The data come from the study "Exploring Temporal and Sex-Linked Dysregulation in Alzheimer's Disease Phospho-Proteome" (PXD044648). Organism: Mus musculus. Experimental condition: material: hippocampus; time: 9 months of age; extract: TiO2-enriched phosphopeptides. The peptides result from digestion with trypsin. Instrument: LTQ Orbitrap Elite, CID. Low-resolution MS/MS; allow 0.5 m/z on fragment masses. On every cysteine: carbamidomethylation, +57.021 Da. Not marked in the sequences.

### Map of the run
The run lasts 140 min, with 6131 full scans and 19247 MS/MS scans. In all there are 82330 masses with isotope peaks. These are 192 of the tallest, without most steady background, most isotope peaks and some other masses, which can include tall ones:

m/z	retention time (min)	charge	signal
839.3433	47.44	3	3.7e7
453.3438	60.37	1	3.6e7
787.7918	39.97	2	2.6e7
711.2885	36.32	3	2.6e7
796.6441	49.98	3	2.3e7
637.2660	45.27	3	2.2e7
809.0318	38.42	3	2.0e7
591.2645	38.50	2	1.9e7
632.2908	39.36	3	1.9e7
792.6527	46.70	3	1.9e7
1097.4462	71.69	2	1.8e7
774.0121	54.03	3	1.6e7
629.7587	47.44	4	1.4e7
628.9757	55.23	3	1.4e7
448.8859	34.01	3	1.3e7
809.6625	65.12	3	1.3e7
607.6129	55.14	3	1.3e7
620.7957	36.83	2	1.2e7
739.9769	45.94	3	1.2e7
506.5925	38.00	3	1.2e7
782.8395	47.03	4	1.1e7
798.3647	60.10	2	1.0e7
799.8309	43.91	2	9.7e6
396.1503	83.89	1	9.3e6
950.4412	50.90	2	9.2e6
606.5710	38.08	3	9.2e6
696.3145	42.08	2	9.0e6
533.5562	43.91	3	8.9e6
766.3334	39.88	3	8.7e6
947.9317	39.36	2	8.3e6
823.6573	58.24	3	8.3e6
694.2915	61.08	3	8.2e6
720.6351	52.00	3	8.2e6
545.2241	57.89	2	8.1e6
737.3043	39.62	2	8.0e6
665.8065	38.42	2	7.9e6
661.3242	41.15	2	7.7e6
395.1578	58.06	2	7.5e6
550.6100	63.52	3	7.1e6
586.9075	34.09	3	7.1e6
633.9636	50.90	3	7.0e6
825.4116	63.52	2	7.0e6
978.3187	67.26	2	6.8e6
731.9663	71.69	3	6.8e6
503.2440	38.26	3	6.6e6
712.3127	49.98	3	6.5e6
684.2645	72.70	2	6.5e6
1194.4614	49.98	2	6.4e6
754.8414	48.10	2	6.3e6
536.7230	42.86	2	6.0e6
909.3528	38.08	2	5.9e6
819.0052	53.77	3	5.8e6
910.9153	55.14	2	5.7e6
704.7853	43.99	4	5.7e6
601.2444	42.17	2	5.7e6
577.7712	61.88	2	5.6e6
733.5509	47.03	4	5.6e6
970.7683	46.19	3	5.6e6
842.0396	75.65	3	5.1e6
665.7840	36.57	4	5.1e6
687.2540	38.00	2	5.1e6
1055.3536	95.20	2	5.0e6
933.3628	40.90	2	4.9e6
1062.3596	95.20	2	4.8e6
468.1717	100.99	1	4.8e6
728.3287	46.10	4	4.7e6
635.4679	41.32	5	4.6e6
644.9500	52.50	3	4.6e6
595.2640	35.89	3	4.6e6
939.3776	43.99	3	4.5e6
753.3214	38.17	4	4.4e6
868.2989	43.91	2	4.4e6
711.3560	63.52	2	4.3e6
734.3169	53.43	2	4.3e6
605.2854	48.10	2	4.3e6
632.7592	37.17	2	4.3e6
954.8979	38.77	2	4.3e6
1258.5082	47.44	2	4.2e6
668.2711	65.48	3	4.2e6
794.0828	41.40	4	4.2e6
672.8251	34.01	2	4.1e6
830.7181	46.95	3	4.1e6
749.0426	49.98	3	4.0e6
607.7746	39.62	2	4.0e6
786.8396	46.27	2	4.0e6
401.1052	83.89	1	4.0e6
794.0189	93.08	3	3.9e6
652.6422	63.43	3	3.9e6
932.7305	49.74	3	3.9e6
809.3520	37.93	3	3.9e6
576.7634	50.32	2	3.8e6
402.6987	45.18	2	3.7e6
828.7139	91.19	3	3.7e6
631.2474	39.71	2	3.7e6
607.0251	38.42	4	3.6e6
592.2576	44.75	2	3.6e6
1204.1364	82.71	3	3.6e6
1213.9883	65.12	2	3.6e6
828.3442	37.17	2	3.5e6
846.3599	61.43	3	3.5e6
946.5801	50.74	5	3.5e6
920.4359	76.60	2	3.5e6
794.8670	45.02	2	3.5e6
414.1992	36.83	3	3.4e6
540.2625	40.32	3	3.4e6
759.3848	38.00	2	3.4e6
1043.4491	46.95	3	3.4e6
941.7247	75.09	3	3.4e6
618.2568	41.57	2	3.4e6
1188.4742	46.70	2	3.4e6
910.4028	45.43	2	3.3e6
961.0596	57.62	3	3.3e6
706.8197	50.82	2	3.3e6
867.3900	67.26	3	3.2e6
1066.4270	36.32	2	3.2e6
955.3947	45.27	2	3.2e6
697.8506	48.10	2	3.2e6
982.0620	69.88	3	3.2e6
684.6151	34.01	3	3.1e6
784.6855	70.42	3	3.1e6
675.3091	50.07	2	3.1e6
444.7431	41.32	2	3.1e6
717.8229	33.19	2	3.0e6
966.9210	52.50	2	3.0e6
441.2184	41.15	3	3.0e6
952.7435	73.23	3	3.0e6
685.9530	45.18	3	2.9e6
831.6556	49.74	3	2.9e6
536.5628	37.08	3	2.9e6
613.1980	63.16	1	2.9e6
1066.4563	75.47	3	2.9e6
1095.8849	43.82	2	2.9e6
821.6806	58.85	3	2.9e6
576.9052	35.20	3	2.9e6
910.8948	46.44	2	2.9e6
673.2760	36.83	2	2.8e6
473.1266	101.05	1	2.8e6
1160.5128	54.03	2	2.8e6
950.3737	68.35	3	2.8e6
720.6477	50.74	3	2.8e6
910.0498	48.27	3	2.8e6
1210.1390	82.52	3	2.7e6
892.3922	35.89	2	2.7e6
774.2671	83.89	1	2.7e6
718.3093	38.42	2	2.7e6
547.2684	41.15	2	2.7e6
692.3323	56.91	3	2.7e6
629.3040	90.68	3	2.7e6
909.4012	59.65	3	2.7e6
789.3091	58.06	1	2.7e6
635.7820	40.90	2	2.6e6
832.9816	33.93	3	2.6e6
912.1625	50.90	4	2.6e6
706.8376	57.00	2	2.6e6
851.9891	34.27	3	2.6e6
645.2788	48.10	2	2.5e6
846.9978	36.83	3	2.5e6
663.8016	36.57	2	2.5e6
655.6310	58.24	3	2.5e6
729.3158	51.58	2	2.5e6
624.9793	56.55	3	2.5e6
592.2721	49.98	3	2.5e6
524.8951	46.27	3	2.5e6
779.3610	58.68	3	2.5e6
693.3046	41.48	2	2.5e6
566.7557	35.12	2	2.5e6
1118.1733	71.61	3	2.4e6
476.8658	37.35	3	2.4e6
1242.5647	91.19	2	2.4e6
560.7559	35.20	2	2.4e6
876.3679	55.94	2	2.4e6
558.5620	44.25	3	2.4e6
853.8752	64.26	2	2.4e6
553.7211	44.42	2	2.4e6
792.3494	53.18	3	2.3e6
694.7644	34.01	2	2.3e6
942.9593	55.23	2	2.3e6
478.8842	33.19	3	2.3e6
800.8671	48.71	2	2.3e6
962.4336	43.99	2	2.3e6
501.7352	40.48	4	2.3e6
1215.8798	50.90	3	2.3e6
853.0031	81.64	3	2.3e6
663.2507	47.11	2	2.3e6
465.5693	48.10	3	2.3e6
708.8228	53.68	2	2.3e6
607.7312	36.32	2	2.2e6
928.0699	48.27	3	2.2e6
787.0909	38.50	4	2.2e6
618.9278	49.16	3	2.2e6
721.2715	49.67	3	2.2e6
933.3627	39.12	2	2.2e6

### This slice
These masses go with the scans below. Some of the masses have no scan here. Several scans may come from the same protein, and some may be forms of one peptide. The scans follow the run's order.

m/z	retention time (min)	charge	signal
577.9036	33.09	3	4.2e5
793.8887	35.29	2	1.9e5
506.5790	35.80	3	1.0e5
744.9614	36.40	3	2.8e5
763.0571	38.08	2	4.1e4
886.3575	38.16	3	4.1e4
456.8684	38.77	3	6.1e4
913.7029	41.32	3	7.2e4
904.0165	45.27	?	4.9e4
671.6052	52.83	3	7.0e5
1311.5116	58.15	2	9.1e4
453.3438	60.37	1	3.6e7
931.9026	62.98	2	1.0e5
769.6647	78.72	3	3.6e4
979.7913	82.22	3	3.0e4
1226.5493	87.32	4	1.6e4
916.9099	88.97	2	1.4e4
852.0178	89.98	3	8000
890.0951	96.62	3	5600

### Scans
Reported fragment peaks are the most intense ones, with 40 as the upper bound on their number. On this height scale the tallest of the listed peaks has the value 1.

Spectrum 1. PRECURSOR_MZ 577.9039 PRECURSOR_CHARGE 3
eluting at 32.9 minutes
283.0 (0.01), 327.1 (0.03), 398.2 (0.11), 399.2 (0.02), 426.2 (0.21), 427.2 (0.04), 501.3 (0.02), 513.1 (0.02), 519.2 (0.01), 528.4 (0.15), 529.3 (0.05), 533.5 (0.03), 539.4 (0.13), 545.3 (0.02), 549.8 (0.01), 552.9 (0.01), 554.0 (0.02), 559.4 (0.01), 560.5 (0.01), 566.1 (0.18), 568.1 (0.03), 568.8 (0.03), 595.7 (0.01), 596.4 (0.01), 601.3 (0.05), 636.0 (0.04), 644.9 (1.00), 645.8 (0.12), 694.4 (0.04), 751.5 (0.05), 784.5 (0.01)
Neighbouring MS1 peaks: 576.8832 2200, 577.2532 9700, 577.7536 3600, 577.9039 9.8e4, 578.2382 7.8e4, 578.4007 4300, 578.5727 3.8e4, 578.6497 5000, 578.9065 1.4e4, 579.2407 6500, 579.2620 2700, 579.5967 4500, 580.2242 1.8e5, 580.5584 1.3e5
Assignments:
601.3  y9++
644.9  y10++
694.4  y11++
751.5  y12++
528.4  y8-H2O++
327.1  b3-H2O
426.2  b4-H2O
513.1  b5-H2O
Peptide: ETNVSKEDT[Phospho]DQEEK
Assignment confidence: possible
Competing matches: ETNVS[Phospho]KEDTDQEEK, unlikely

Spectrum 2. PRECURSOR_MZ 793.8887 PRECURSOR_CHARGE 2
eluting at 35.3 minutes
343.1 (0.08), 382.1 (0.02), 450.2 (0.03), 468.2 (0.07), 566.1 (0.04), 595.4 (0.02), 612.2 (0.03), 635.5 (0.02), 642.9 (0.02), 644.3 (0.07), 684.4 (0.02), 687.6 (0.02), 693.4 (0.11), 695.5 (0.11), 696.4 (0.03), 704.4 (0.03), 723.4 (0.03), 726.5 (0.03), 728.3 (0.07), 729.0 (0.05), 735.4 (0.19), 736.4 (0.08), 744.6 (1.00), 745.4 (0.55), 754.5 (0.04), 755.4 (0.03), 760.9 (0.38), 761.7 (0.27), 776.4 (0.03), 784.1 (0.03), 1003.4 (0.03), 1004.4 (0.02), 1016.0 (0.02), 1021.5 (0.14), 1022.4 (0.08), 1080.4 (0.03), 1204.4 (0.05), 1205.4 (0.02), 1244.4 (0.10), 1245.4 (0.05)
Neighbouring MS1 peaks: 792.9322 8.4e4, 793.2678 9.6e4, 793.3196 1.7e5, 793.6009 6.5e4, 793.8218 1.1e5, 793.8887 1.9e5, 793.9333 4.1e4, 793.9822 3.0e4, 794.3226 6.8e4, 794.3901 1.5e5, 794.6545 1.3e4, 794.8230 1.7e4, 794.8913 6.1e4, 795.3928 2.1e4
Assignments:
343.1  y3
612.2  y6
1021.5  y10
566.1  b5
1244.4  b12
1003.4  y10-H2O
468.2  b5-H3PO4
744.6  precursor-H3PO4++
1022.4  y10 iso1
1245.4  b12 iso1
Peptide: AANKT[Phospho]PPKSPGDPAR
Assignment confidence: possible
Competing matches: none

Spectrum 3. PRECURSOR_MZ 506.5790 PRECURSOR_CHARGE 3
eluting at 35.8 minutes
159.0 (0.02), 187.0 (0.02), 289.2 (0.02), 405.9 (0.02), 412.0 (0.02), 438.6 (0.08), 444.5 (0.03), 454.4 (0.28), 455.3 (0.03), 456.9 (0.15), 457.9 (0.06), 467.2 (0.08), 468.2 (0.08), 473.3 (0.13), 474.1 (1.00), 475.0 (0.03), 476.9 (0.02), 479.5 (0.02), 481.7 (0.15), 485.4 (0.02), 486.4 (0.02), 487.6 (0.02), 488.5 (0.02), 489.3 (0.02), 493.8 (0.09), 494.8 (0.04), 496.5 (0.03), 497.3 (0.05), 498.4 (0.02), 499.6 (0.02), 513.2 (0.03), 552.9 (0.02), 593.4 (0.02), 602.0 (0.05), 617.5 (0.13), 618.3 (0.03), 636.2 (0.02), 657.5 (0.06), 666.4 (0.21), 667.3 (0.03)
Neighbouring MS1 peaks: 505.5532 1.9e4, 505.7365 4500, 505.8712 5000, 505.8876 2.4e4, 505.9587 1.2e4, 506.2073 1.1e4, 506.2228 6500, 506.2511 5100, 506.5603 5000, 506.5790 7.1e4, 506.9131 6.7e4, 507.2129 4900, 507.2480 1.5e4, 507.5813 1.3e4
Assignments:
454.4  y7++
602.0  y9++
666.4  y10++
481.7  b8++
552.9  y9-H3PO4++
617.5  y10-H3PO4++
513.2  b5-H3PO4
474.1  precursor-H3PO4+++
Peptide: SVEQS[Phospho]PPRERPR
Assignment confidence: confident
Competing matches: none

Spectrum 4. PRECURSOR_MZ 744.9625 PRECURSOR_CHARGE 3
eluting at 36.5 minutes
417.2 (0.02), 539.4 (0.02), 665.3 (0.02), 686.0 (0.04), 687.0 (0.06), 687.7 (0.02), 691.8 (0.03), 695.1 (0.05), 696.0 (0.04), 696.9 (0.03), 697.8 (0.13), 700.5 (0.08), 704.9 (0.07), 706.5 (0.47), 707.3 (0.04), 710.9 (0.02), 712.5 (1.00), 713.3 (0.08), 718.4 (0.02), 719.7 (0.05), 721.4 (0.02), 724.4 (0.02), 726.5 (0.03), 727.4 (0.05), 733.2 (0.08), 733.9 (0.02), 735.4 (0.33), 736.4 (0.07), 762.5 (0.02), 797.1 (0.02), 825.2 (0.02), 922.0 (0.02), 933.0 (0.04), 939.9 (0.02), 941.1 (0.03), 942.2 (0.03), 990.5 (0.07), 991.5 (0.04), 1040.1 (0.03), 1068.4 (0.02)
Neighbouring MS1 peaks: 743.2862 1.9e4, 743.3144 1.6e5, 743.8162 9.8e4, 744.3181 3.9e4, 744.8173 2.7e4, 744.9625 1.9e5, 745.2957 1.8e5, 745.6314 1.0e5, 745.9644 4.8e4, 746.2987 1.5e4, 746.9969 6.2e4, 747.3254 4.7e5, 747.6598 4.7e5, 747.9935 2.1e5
Assignments:
718.4  y6
704.9  y12++
762.5  y13++
939.9  y16++
990.5  y17++
1040.1  y18++
1068.4  y19++
825.2  b8
727.4  b8-H3PO4
712.5  precursor-H3PO4+++
Peptide: PGVTS[Phospho]TSDSEDEDDQEGEKK
Assignment confidence: possible
Competing matches: PGVTSTS[Phospho]DSEDEDDQEGEKK, unlikely; PGVTST[Phospho]SDSEDEDDQEGEKK, unlikely; PGVT[Phospho]STSDSEDEDDQEGEKK, unlikely

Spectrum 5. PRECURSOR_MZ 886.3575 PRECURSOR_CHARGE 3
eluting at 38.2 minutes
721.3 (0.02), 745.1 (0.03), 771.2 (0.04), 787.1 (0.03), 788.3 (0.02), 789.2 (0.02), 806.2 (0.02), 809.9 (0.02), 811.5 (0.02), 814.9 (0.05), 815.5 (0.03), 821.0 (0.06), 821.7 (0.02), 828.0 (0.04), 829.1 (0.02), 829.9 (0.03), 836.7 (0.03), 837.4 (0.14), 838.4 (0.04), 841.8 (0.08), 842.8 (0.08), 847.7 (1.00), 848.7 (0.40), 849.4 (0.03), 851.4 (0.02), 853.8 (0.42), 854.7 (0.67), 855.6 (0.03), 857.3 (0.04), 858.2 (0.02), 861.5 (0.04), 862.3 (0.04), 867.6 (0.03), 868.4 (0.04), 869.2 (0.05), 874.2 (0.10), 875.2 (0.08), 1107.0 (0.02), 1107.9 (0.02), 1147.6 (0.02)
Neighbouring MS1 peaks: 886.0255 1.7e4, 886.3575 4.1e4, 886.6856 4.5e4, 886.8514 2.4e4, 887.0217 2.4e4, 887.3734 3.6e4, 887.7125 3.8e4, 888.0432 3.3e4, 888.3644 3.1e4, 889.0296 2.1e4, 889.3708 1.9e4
Assignments:
868.4  b7
837.4  y14++ or b21+++
853.8  precursor-H3PO4+++
Peptide: ETNVS[Phospho]KEDTDQEEKAS[Phospho]NEDVTK selected as M+1
Assignment confidence: possible
Competing matches: ETNVS[Phospho]KEDTDQEEKASNEDVT[Phospho]K selected as M+1, unlikely; ET[Phospho]NVSKEDTDQEEKAS[Phospho]NEDVTK selected as M+1, unlikely

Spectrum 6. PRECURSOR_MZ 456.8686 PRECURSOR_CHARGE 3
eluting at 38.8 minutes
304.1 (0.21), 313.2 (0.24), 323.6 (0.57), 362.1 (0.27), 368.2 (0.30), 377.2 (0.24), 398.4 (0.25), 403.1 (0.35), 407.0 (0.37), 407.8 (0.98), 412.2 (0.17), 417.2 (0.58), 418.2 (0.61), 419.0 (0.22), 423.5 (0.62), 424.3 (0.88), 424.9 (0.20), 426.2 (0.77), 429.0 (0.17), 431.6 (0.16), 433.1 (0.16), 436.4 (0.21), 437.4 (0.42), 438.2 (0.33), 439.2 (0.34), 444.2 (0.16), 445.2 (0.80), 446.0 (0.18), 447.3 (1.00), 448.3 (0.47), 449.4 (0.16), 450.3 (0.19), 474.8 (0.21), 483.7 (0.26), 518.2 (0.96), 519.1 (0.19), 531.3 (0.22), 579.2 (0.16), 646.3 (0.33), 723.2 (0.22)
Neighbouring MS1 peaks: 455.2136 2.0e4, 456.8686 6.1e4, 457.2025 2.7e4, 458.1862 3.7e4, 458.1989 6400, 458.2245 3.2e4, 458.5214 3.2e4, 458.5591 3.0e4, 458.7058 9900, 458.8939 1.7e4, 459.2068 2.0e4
Assignments:
403.1  y3
518.2  y4
646.3  y5
445.2  y8++
723.2  b7
362.1  b7++
426.2  b8++
483.7  b9++
313.2  b7-H3PO4++
377.2  b8-H3PO4++
474.8  b9-H2O++
531.3  b10-H2O++
424.3  precursor-H3PO4+++
519.1  y4 iso1
Peptide: RVS[Phospho]GDGAQDLDR
Assignment confidence: probable
Competing matches: none

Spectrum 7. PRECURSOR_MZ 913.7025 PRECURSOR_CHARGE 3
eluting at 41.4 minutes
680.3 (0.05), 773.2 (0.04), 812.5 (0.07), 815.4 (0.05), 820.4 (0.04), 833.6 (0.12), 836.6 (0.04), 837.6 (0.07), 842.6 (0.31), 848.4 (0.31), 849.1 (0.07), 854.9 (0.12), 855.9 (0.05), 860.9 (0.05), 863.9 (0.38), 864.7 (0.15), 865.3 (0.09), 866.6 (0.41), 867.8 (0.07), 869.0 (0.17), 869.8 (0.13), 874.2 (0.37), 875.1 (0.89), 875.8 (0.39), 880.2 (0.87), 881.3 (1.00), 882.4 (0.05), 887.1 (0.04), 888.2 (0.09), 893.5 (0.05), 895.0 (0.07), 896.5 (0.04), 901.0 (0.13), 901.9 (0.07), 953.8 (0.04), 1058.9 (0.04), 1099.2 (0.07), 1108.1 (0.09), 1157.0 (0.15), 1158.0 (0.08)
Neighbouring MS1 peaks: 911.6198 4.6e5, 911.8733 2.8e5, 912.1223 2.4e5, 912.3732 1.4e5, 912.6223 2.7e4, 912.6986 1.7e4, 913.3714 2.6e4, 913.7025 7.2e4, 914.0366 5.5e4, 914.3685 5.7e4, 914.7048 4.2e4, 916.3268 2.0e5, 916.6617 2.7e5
Assignments:
833.6  y7
1157.0  y20++
875.8  y23+++
680.3  b7
896.5  b16++
953.8  b17++
865.3  b23+++
815.4  y7-H2O
1108.1  y20-H3PO4++ or y19++
881.3  precursor-H3PO4+++
Peptide: NLAKPGVTSTS[Phospho]DS[Phospho]EDEDDQEGEKK
Assignment confidence: unlikely
Competing matches: NLAKPGVTS[Phospho]TSDS[Phospho]EDEDDQEGEKK, unlikely; NLAKPGVTS[Phospho]TS[Phospho]DSEDEDDQEGEKK, unlikely; NLAKPGVT[Phospho]STSDS[Phospho]EDEDDQEGEKK, unlikely

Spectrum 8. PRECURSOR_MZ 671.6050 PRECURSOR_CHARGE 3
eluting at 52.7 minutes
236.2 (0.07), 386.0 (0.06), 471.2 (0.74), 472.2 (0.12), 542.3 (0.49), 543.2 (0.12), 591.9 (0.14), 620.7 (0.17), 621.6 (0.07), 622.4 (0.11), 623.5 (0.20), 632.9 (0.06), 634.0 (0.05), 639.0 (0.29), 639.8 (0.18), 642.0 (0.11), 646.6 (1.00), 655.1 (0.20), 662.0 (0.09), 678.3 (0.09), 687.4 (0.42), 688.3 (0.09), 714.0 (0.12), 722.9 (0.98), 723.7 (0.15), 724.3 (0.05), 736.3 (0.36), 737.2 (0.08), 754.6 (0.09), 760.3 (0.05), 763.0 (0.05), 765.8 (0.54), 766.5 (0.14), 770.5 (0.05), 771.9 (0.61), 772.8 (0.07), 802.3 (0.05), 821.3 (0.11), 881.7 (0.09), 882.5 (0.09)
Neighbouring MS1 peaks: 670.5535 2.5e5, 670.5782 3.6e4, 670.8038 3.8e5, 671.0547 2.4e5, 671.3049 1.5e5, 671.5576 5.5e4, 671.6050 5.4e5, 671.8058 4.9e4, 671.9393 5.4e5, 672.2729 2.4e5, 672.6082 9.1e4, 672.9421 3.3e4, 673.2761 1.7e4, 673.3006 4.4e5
Assignments:
471.2  y4
236.2  y4++
542.3  y5
770.5  y7
386.0  y7++
622.4  b10++
736.3  b12++
771.9  b13++
802.3  y14-H2O++
687.4  b12-H3PO4++
722.9  b13-H3PO4++
639.0  precursor-H3PO4+++
472.2  y4 iso1
543.2  y5 iso1
Peptide: HSS[Phospho]LPTES[Phospho]DEDIAPAQR
Assignment confidence: unlikely
Competing matches: HS[Phospho]SLPTES[Phospho]DEDIAPAQR, unlikely; HS[Phospho]S[Phospho]LPTESDEDIAPAQR, unlikely; HSSLPT[Phospho]ES[Phospho]DEDIAPAQR, unlikely

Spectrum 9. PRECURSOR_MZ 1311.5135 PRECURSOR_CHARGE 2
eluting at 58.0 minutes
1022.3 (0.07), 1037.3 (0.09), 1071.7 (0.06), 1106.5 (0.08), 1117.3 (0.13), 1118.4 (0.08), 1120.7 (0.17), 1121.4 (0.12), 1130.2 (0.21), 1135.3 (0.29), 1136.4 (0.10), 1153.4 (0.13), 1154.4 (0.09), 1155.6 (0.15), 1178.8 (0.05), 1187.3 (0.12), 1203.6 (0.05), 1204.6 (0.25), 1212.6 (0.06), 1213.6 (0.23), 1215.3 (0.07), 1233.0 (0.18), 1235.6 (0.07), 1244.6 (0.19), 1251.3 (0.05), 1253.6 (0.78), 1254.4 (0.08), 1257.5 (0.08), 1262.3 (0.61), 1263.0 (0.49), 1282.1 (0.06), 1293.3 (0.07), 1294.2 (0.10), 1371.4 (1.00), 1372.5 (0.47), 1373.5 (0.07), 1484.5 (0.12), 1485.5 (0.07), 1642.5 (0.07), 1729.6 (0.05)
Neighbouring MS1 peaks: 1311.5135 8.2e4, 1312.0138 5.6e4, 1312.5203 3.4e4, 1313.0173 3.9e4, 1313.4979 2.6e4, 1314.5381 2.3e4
Assignments:
1130.2  y10
1187.3  y11
1371.4  y13
1484.5  y14
1642.5  y16
1729.6  y17
1204.6  y22++
1037.3  b9
1251.3  b11
1178.8  b22++
1155.6  y22-H3PO4++
1153.4  b11-H3PO4
1262.3  precursor-H3PO4++
1154.4  b11-H3PO4 iso1
1372.5  y13 iso1
1485.5  y14 iso1
Peptide: TLSQS[Phospho]S[Phospho]ESGTLPSGPPGHTM[Oxidation]EVSC
Assignment confidence: unlikely
Competing matches: TLSQS[Phospho]SES[Phospho]GTLPSGPPGHTM[Oxidation]EVSC, unlikely; TLSQSS[Phospho]ES[Phospho]GTLPSGPPGHTM[Oxidation]EVSC, unlikely; TLS[Phospho]QSS[Phospho]ESGTLPSGPPGHTM[Oxidation]EVSC, unlikely

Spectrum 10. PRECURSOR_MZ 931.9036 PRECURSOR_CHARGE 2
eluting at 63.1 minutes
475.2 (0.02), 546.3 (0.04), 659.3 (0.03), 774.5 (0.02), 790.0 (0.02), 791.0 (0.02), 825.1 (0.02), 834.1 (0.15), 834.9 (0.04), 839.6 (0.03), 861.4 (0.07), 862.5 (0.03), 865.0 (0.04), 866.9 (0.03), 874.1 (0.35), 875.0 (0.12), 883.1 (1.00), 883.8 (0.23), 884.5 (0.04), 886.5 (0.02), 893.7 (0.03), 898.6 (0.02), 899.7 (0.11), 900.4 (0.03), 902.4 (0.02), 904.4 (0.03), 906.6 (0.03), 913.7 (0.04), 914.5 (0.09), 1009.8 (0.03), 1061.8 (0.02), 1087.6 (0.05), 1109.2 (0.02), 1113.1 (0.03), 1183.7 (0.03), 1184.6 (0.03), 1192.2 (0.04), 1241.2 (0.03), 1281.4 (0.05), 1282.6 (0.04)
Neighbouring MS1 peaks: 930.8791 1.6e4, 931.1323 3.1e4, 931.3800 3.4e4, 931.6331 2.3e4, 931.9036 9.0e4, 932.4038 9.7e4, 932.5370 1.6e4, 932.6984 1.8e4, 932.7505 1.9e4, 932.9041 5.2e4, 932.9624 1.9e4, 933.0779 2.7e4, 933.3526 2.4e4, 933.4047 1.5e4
Assignments:
475.2  y4
546.3  y5
659.3  y6
774.5  y7
861.4  y8
1281.4  y12
1183.7  y12-H3PO4
904.4  b10-H3PO4
883.1  precursor-H3PO4++
862.5  y8 iso1
1282.6  y12 iso1
Peptide: GQGTAS[Phospho]PGS[Phospho]VSDLAQTVK
Assignment confidence: possible
Competing matches: GQGT[Phospho]ASPGS[Phospho]VSDLAQTVK, possible

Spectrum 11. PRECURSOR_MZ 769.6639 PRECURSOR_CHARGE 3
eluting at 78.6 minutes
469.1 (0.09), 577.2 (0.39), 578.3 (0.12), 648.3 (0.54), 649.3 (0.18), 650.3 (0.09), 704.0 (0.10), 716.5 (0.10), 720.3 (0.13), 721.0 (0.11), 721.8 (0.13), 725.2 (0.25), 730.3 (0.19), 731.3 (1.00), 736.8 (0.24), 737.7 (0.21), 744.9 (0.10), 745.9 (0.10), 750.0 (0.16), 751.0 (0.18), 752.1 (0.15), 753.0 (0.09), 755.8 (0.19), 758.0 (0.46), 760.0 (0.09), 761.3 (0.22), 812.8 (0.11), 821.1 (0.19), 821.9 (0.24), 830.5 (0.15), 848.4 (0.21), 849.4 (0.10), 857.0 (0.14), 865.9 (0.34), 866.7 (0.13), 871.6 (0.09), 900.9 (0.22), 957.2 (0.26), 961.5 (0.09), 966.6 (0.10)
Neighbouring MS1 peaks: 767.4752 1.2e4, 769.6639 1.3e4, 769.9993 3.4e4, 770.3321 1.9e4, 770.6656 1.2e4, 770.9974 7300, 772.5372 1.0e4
Assignments:
577.2  y5
648.3  y6
761.3  y7
848.4  y8
961.5  y9
865.9  b17++
469.1  b6-H3PO4
830.5  b16++ or y8-H2O
578.3  y5 iso1
649.3  y6 iso1
849.4  y8 iso1
Peptide: GS[Phospho]PTGSS[Phospho]PNNASELSLASLTEK
Assignment confidence: unlikely
Competing matches: GS[Phospho]PTGSSPNNAS[Phospho]ELSLASLTEK, unlikely; GSPTGSS[Phospho]PNNAS[Phospho]ELSLASLTEK, unlikely; GSPTGS[Phospho]S[Phospho]PNNASELSLASLTEK, unlikely

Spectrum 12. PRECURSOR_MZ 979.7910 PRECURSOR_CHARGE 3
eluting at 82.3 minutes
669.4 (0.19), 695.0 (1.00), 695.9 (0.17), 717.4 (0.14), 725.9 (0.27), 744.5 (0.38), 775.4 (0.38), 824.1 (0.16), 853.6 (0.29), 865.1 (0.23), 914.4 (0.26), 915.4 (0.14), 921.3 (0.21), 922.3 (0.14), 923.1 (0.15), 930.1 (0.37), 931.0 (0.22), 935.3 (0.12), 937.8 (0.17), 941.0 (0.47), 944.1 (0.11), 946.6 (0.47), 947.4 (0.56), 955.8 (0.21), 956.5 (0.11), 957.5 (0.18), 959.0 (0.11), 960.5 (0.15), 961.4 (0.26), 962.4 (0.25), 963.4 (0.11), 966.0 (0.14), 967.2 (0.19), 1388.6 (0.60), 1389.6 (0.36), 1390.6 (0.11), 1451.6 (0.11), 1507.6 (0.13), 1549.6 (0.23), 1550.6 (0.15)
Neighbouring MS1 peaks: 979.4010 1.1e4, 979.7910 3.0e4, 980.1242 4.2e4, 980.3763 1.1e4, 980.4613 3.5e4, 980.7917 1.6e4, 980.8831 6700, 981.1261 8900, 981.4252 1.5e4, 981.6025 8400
Assignments:
1388.6  y13
695.0  y13++
744.5  y14++
865.1  y17++
921.3  y18++
725.9  b14++
1549.6  b15
775.4  b15++
1451.6  b15-H3PO4
923.1  b18-H2O++
824.1  b7 or b16++
947.4  precursor-H3PO4+++
1389.6  y13 iso1
1550.6  b15 iso1
Peptide: QVS[Phospho]VTNDGSQLGALVPSECGDLSDPALK
Assignment confidence: unlikely
Competing matches: QVSVT[Phospho]NDGSQLGALVPSECGDLSDPALK, unlikely; QVSVTNDGS[Phospho]QLGALVPSECGDLSDPALK, unlikely

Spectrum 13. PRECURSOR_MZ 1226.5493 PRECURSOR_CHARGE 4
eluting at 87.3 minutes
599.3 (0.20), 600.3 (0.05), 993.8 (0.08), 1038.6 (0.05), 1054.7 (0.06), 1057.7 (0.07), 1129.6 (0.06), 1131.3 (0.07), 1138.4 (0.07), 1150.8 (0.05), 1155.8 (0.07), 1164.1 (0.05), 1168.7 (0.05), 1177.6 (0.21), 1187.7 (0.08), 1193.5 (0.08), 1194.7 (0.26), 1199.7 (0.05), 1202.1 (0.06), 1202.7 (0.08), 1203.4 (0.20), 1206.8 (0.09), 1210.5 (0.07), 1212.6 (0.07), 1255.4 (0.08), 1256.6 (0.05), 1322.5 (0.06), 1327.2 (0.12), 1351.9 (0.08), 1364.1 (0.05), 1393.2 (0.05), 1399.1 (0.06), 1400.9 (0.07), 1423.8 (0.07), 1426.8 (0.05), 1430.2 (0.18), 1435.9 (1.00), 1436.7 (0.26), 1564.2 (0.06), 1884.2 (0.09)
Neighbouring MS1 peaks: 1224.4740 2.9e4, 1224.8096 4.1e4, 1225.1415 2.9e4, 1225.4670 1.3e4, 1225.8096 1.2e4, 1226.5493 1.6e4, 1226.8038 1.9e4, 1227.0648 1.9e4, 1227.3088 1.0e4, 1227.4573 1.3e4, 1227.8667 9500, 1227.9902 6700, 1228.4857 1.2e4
Assignments: no ion series assigned
Peptide: unknown

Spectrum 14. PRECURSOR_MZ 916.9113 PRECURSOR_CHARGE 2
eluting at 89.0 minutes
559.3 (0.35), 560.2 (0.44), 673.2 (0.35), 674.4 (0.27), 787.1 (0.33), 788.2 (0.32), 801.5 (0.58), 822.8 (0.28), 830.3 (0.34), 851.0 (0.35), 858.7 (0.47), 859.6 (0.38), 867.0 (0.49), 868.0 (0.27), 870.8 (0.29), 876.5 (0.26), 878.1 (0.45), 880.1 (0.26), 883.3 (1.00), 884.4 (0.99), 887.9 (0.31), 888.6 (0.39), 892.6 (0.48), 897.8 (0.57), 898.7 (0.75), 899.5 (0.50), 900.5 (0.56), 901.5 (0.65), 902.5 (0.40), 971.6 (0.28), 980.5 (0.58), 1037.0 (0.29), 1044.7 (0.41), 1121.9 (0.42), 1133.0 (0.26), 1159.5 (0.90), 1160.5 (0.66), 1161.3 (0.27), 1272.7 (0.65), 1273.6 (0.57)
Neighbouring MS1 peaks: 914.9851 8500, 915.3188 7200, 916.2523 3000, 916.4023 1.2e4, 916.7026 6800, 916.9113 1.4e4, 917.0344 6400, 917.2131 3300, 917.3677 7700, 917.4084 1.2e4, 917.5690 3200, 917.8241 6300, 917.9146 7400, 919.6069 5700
Assignments:
901.5  y7
1159.5  y10
559.3  b5
902.5  y7 iso1
1160.5  y10 iso1
Peptide: DLKAMDSNGLS[Phospho]DPYVK
Assignment confidence: possible
Competing matches: DLKAMDSNGLSDPY[Phospho]VK, unlikely; DLKAMDS[Phospho]NGLSDPYVK, unlikely; DGS[Phospho]GYIDENELDALLK selected as M+1, unlikely

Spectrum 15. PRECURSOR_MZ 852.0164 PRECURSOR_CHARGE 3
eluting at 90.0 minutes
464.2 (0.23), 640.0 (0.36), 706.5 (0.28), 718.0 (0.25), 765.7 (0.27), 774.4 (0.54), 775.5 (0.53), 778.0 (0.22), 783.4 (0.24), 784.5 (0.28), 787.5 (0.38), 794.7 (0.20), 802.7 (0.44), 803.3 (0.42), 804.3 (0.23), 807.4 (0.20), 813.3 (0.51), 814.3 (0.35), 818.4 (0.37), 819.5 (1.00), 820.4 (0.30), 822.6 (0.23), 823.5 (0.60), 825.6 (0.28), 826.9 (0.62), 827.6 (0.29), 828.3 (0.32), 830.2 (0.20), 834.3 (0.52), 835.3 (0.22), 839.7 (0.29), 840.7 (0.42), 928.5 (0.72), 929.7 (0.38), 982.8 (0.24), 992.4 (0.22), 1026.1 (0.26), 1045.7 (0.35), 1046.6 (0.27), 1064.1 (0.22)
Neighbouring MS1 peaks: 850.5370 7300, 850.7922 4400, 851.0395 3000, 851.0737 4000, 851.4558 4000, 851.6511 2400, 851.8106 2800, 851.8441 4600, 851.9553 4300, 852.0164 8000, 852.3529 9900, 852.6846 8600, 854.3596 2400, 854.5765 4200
Assignments:
464.2  y4
706.5  y6
718.0  b12++
774.4  b13++
803.3  b7-H2O or b21+++
Peptide: AS[Phospho]TTRHSSEDS[Phospho]DITSLIEAMDK
Assignment confidence: unlikely
Competing matches: AS[Phospho]TTRHSS[Phospho]EDSDITSLIEAMDK, unlikely; AS[Phospho]TTRHS[Phospho]SEDSDITSLIEAMDK, unlikely; AST[Phospho]TRHSSEDS[Phospho]DITSLIEAMDK, unlikely

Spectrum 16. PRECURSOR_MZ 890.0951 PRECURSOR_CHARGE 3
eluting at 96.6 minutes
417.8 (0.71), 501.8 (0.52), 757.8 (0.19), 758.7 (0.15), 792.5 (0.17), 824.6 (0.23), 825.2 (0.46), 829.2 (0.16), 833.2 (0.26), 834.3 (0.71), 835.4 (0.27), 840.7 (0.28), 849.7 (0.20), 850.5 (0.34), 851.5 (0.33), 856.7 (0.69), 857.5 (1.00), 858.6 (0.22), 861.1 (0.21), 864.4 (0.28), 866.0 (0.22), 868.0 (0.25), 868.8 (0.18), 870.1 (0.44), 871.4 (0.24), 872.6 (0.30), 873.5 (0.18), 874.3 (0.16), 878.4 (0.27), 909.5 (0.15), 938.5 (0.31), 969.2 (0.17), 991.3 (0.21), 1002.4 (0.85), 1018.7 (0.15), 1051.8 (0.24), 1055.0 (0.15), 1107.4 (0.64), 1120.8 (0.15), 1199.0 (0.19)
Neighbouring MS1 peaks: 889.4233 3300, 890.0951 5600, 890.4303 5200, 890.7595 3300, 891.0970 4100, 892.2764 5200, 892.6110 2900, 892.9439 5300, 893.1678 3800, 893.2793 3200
Assignments:
834.3  y8
417.8  y8++
1002.4  y10
501.8  y10++
864.4  y16++
1107.4  y21++
857.5  precursor-H3PO4+++
835.4  y8 iso1
Peptide: S[Phospho]SSLPGTACLEQLLEPAPPPAEPAR
Assignment confidence: unlikely
Competing matches: SS[Phospho]SLPGTACLEQLLEPAPPPAEPAR, unlikely; SSS[Phospho]LPGTACLEQLLEPAPPPAEPAR, unlikely

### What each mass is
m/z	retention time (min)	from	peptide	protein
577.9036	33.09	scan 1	ETNVSKEDT[Phospho]DQEEK (site uncertain)	Psip1
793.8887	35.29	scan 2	AANKT[Phospho]PPKSPGDPAR (uncertain)	Tppp, if the peptide is right
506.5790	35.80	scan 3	SVEQS[Phospho]PPRERPR	Dact3
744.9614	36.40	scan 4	PGVTS[Phospho]TSDSEDEDDQEGEKK (site uncertain)	Psip1
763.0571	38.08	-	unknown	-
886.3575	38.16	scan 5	ETNVS[Phospho]KEDTDQEEKAS[Phospho]NEDVTK selected as M+1 (only a guess)	Psip1, if the peptide is right
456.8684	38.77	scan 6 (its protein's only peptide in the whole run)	RVS[Phospho]GDGAQDLDR	Irs2 (rests on one peptide)
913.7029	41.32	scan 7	NLAKPGVTSTS[Phospho]DS[Phospho]EDEDDQEGEKK (only a guess)	Psip1, if the peptide is right
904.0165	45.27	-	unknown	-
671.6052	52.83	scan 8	HSS[Phospho]LPTES[Phospho]DEDIAPAQR (only a guess)	Ap3d1, if the peptide is right
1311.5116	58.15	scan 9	TLSQS[Phospho]S[Phospho]ESGTLPSGPPGHTM[Oxidation]EVSC (only a guess)	Ndrg2, if the peptide is right
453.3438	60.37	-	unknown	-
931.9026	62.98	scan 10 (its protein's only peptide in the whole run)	GQGTAS[Phospho]PGS[Phospho]VSDLAQTVK (only a guess)	Adcy9, if the peptide is right (rests on one peptide)
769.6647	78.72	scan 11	GS[Phospho]PTGSS[Phospho]PNNASELSLASLTEK (only a guess)	Specc1, if the peptide is right
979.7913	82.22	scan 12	QVS[Phospho]VTNDGSQLGALVPSECGDLSDPALK (only a guess)	Iqsec1, if the peptide is right
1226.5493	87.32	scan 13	unknown	-
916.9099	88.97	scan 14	DLKAMDSNGLS[Phospho]DPYVK (only a guess)	Mctp1, if the peptide is right
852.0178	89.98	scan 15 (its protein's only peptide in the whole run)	AS[Phospho]TTRHSSEDS[Phospho]DITSLIEAMDK (only a guess)	Tmem131, if the peptide is right (rests on one peptide)
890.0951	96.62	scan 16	S[Phospho]SSLPGTACLEQLLEPAPPPAEPAR (only a guess)	Mctp1, if the peptide is right

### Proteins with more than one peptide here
- Scans 1 and 4: 2 peptides of PC4 and SFRS1-interacting protein (Psip1, Q99JF8). These scans cover residues 114-127 and 266-285 of its 528 residues. Scans 5 and 7 may belong here too.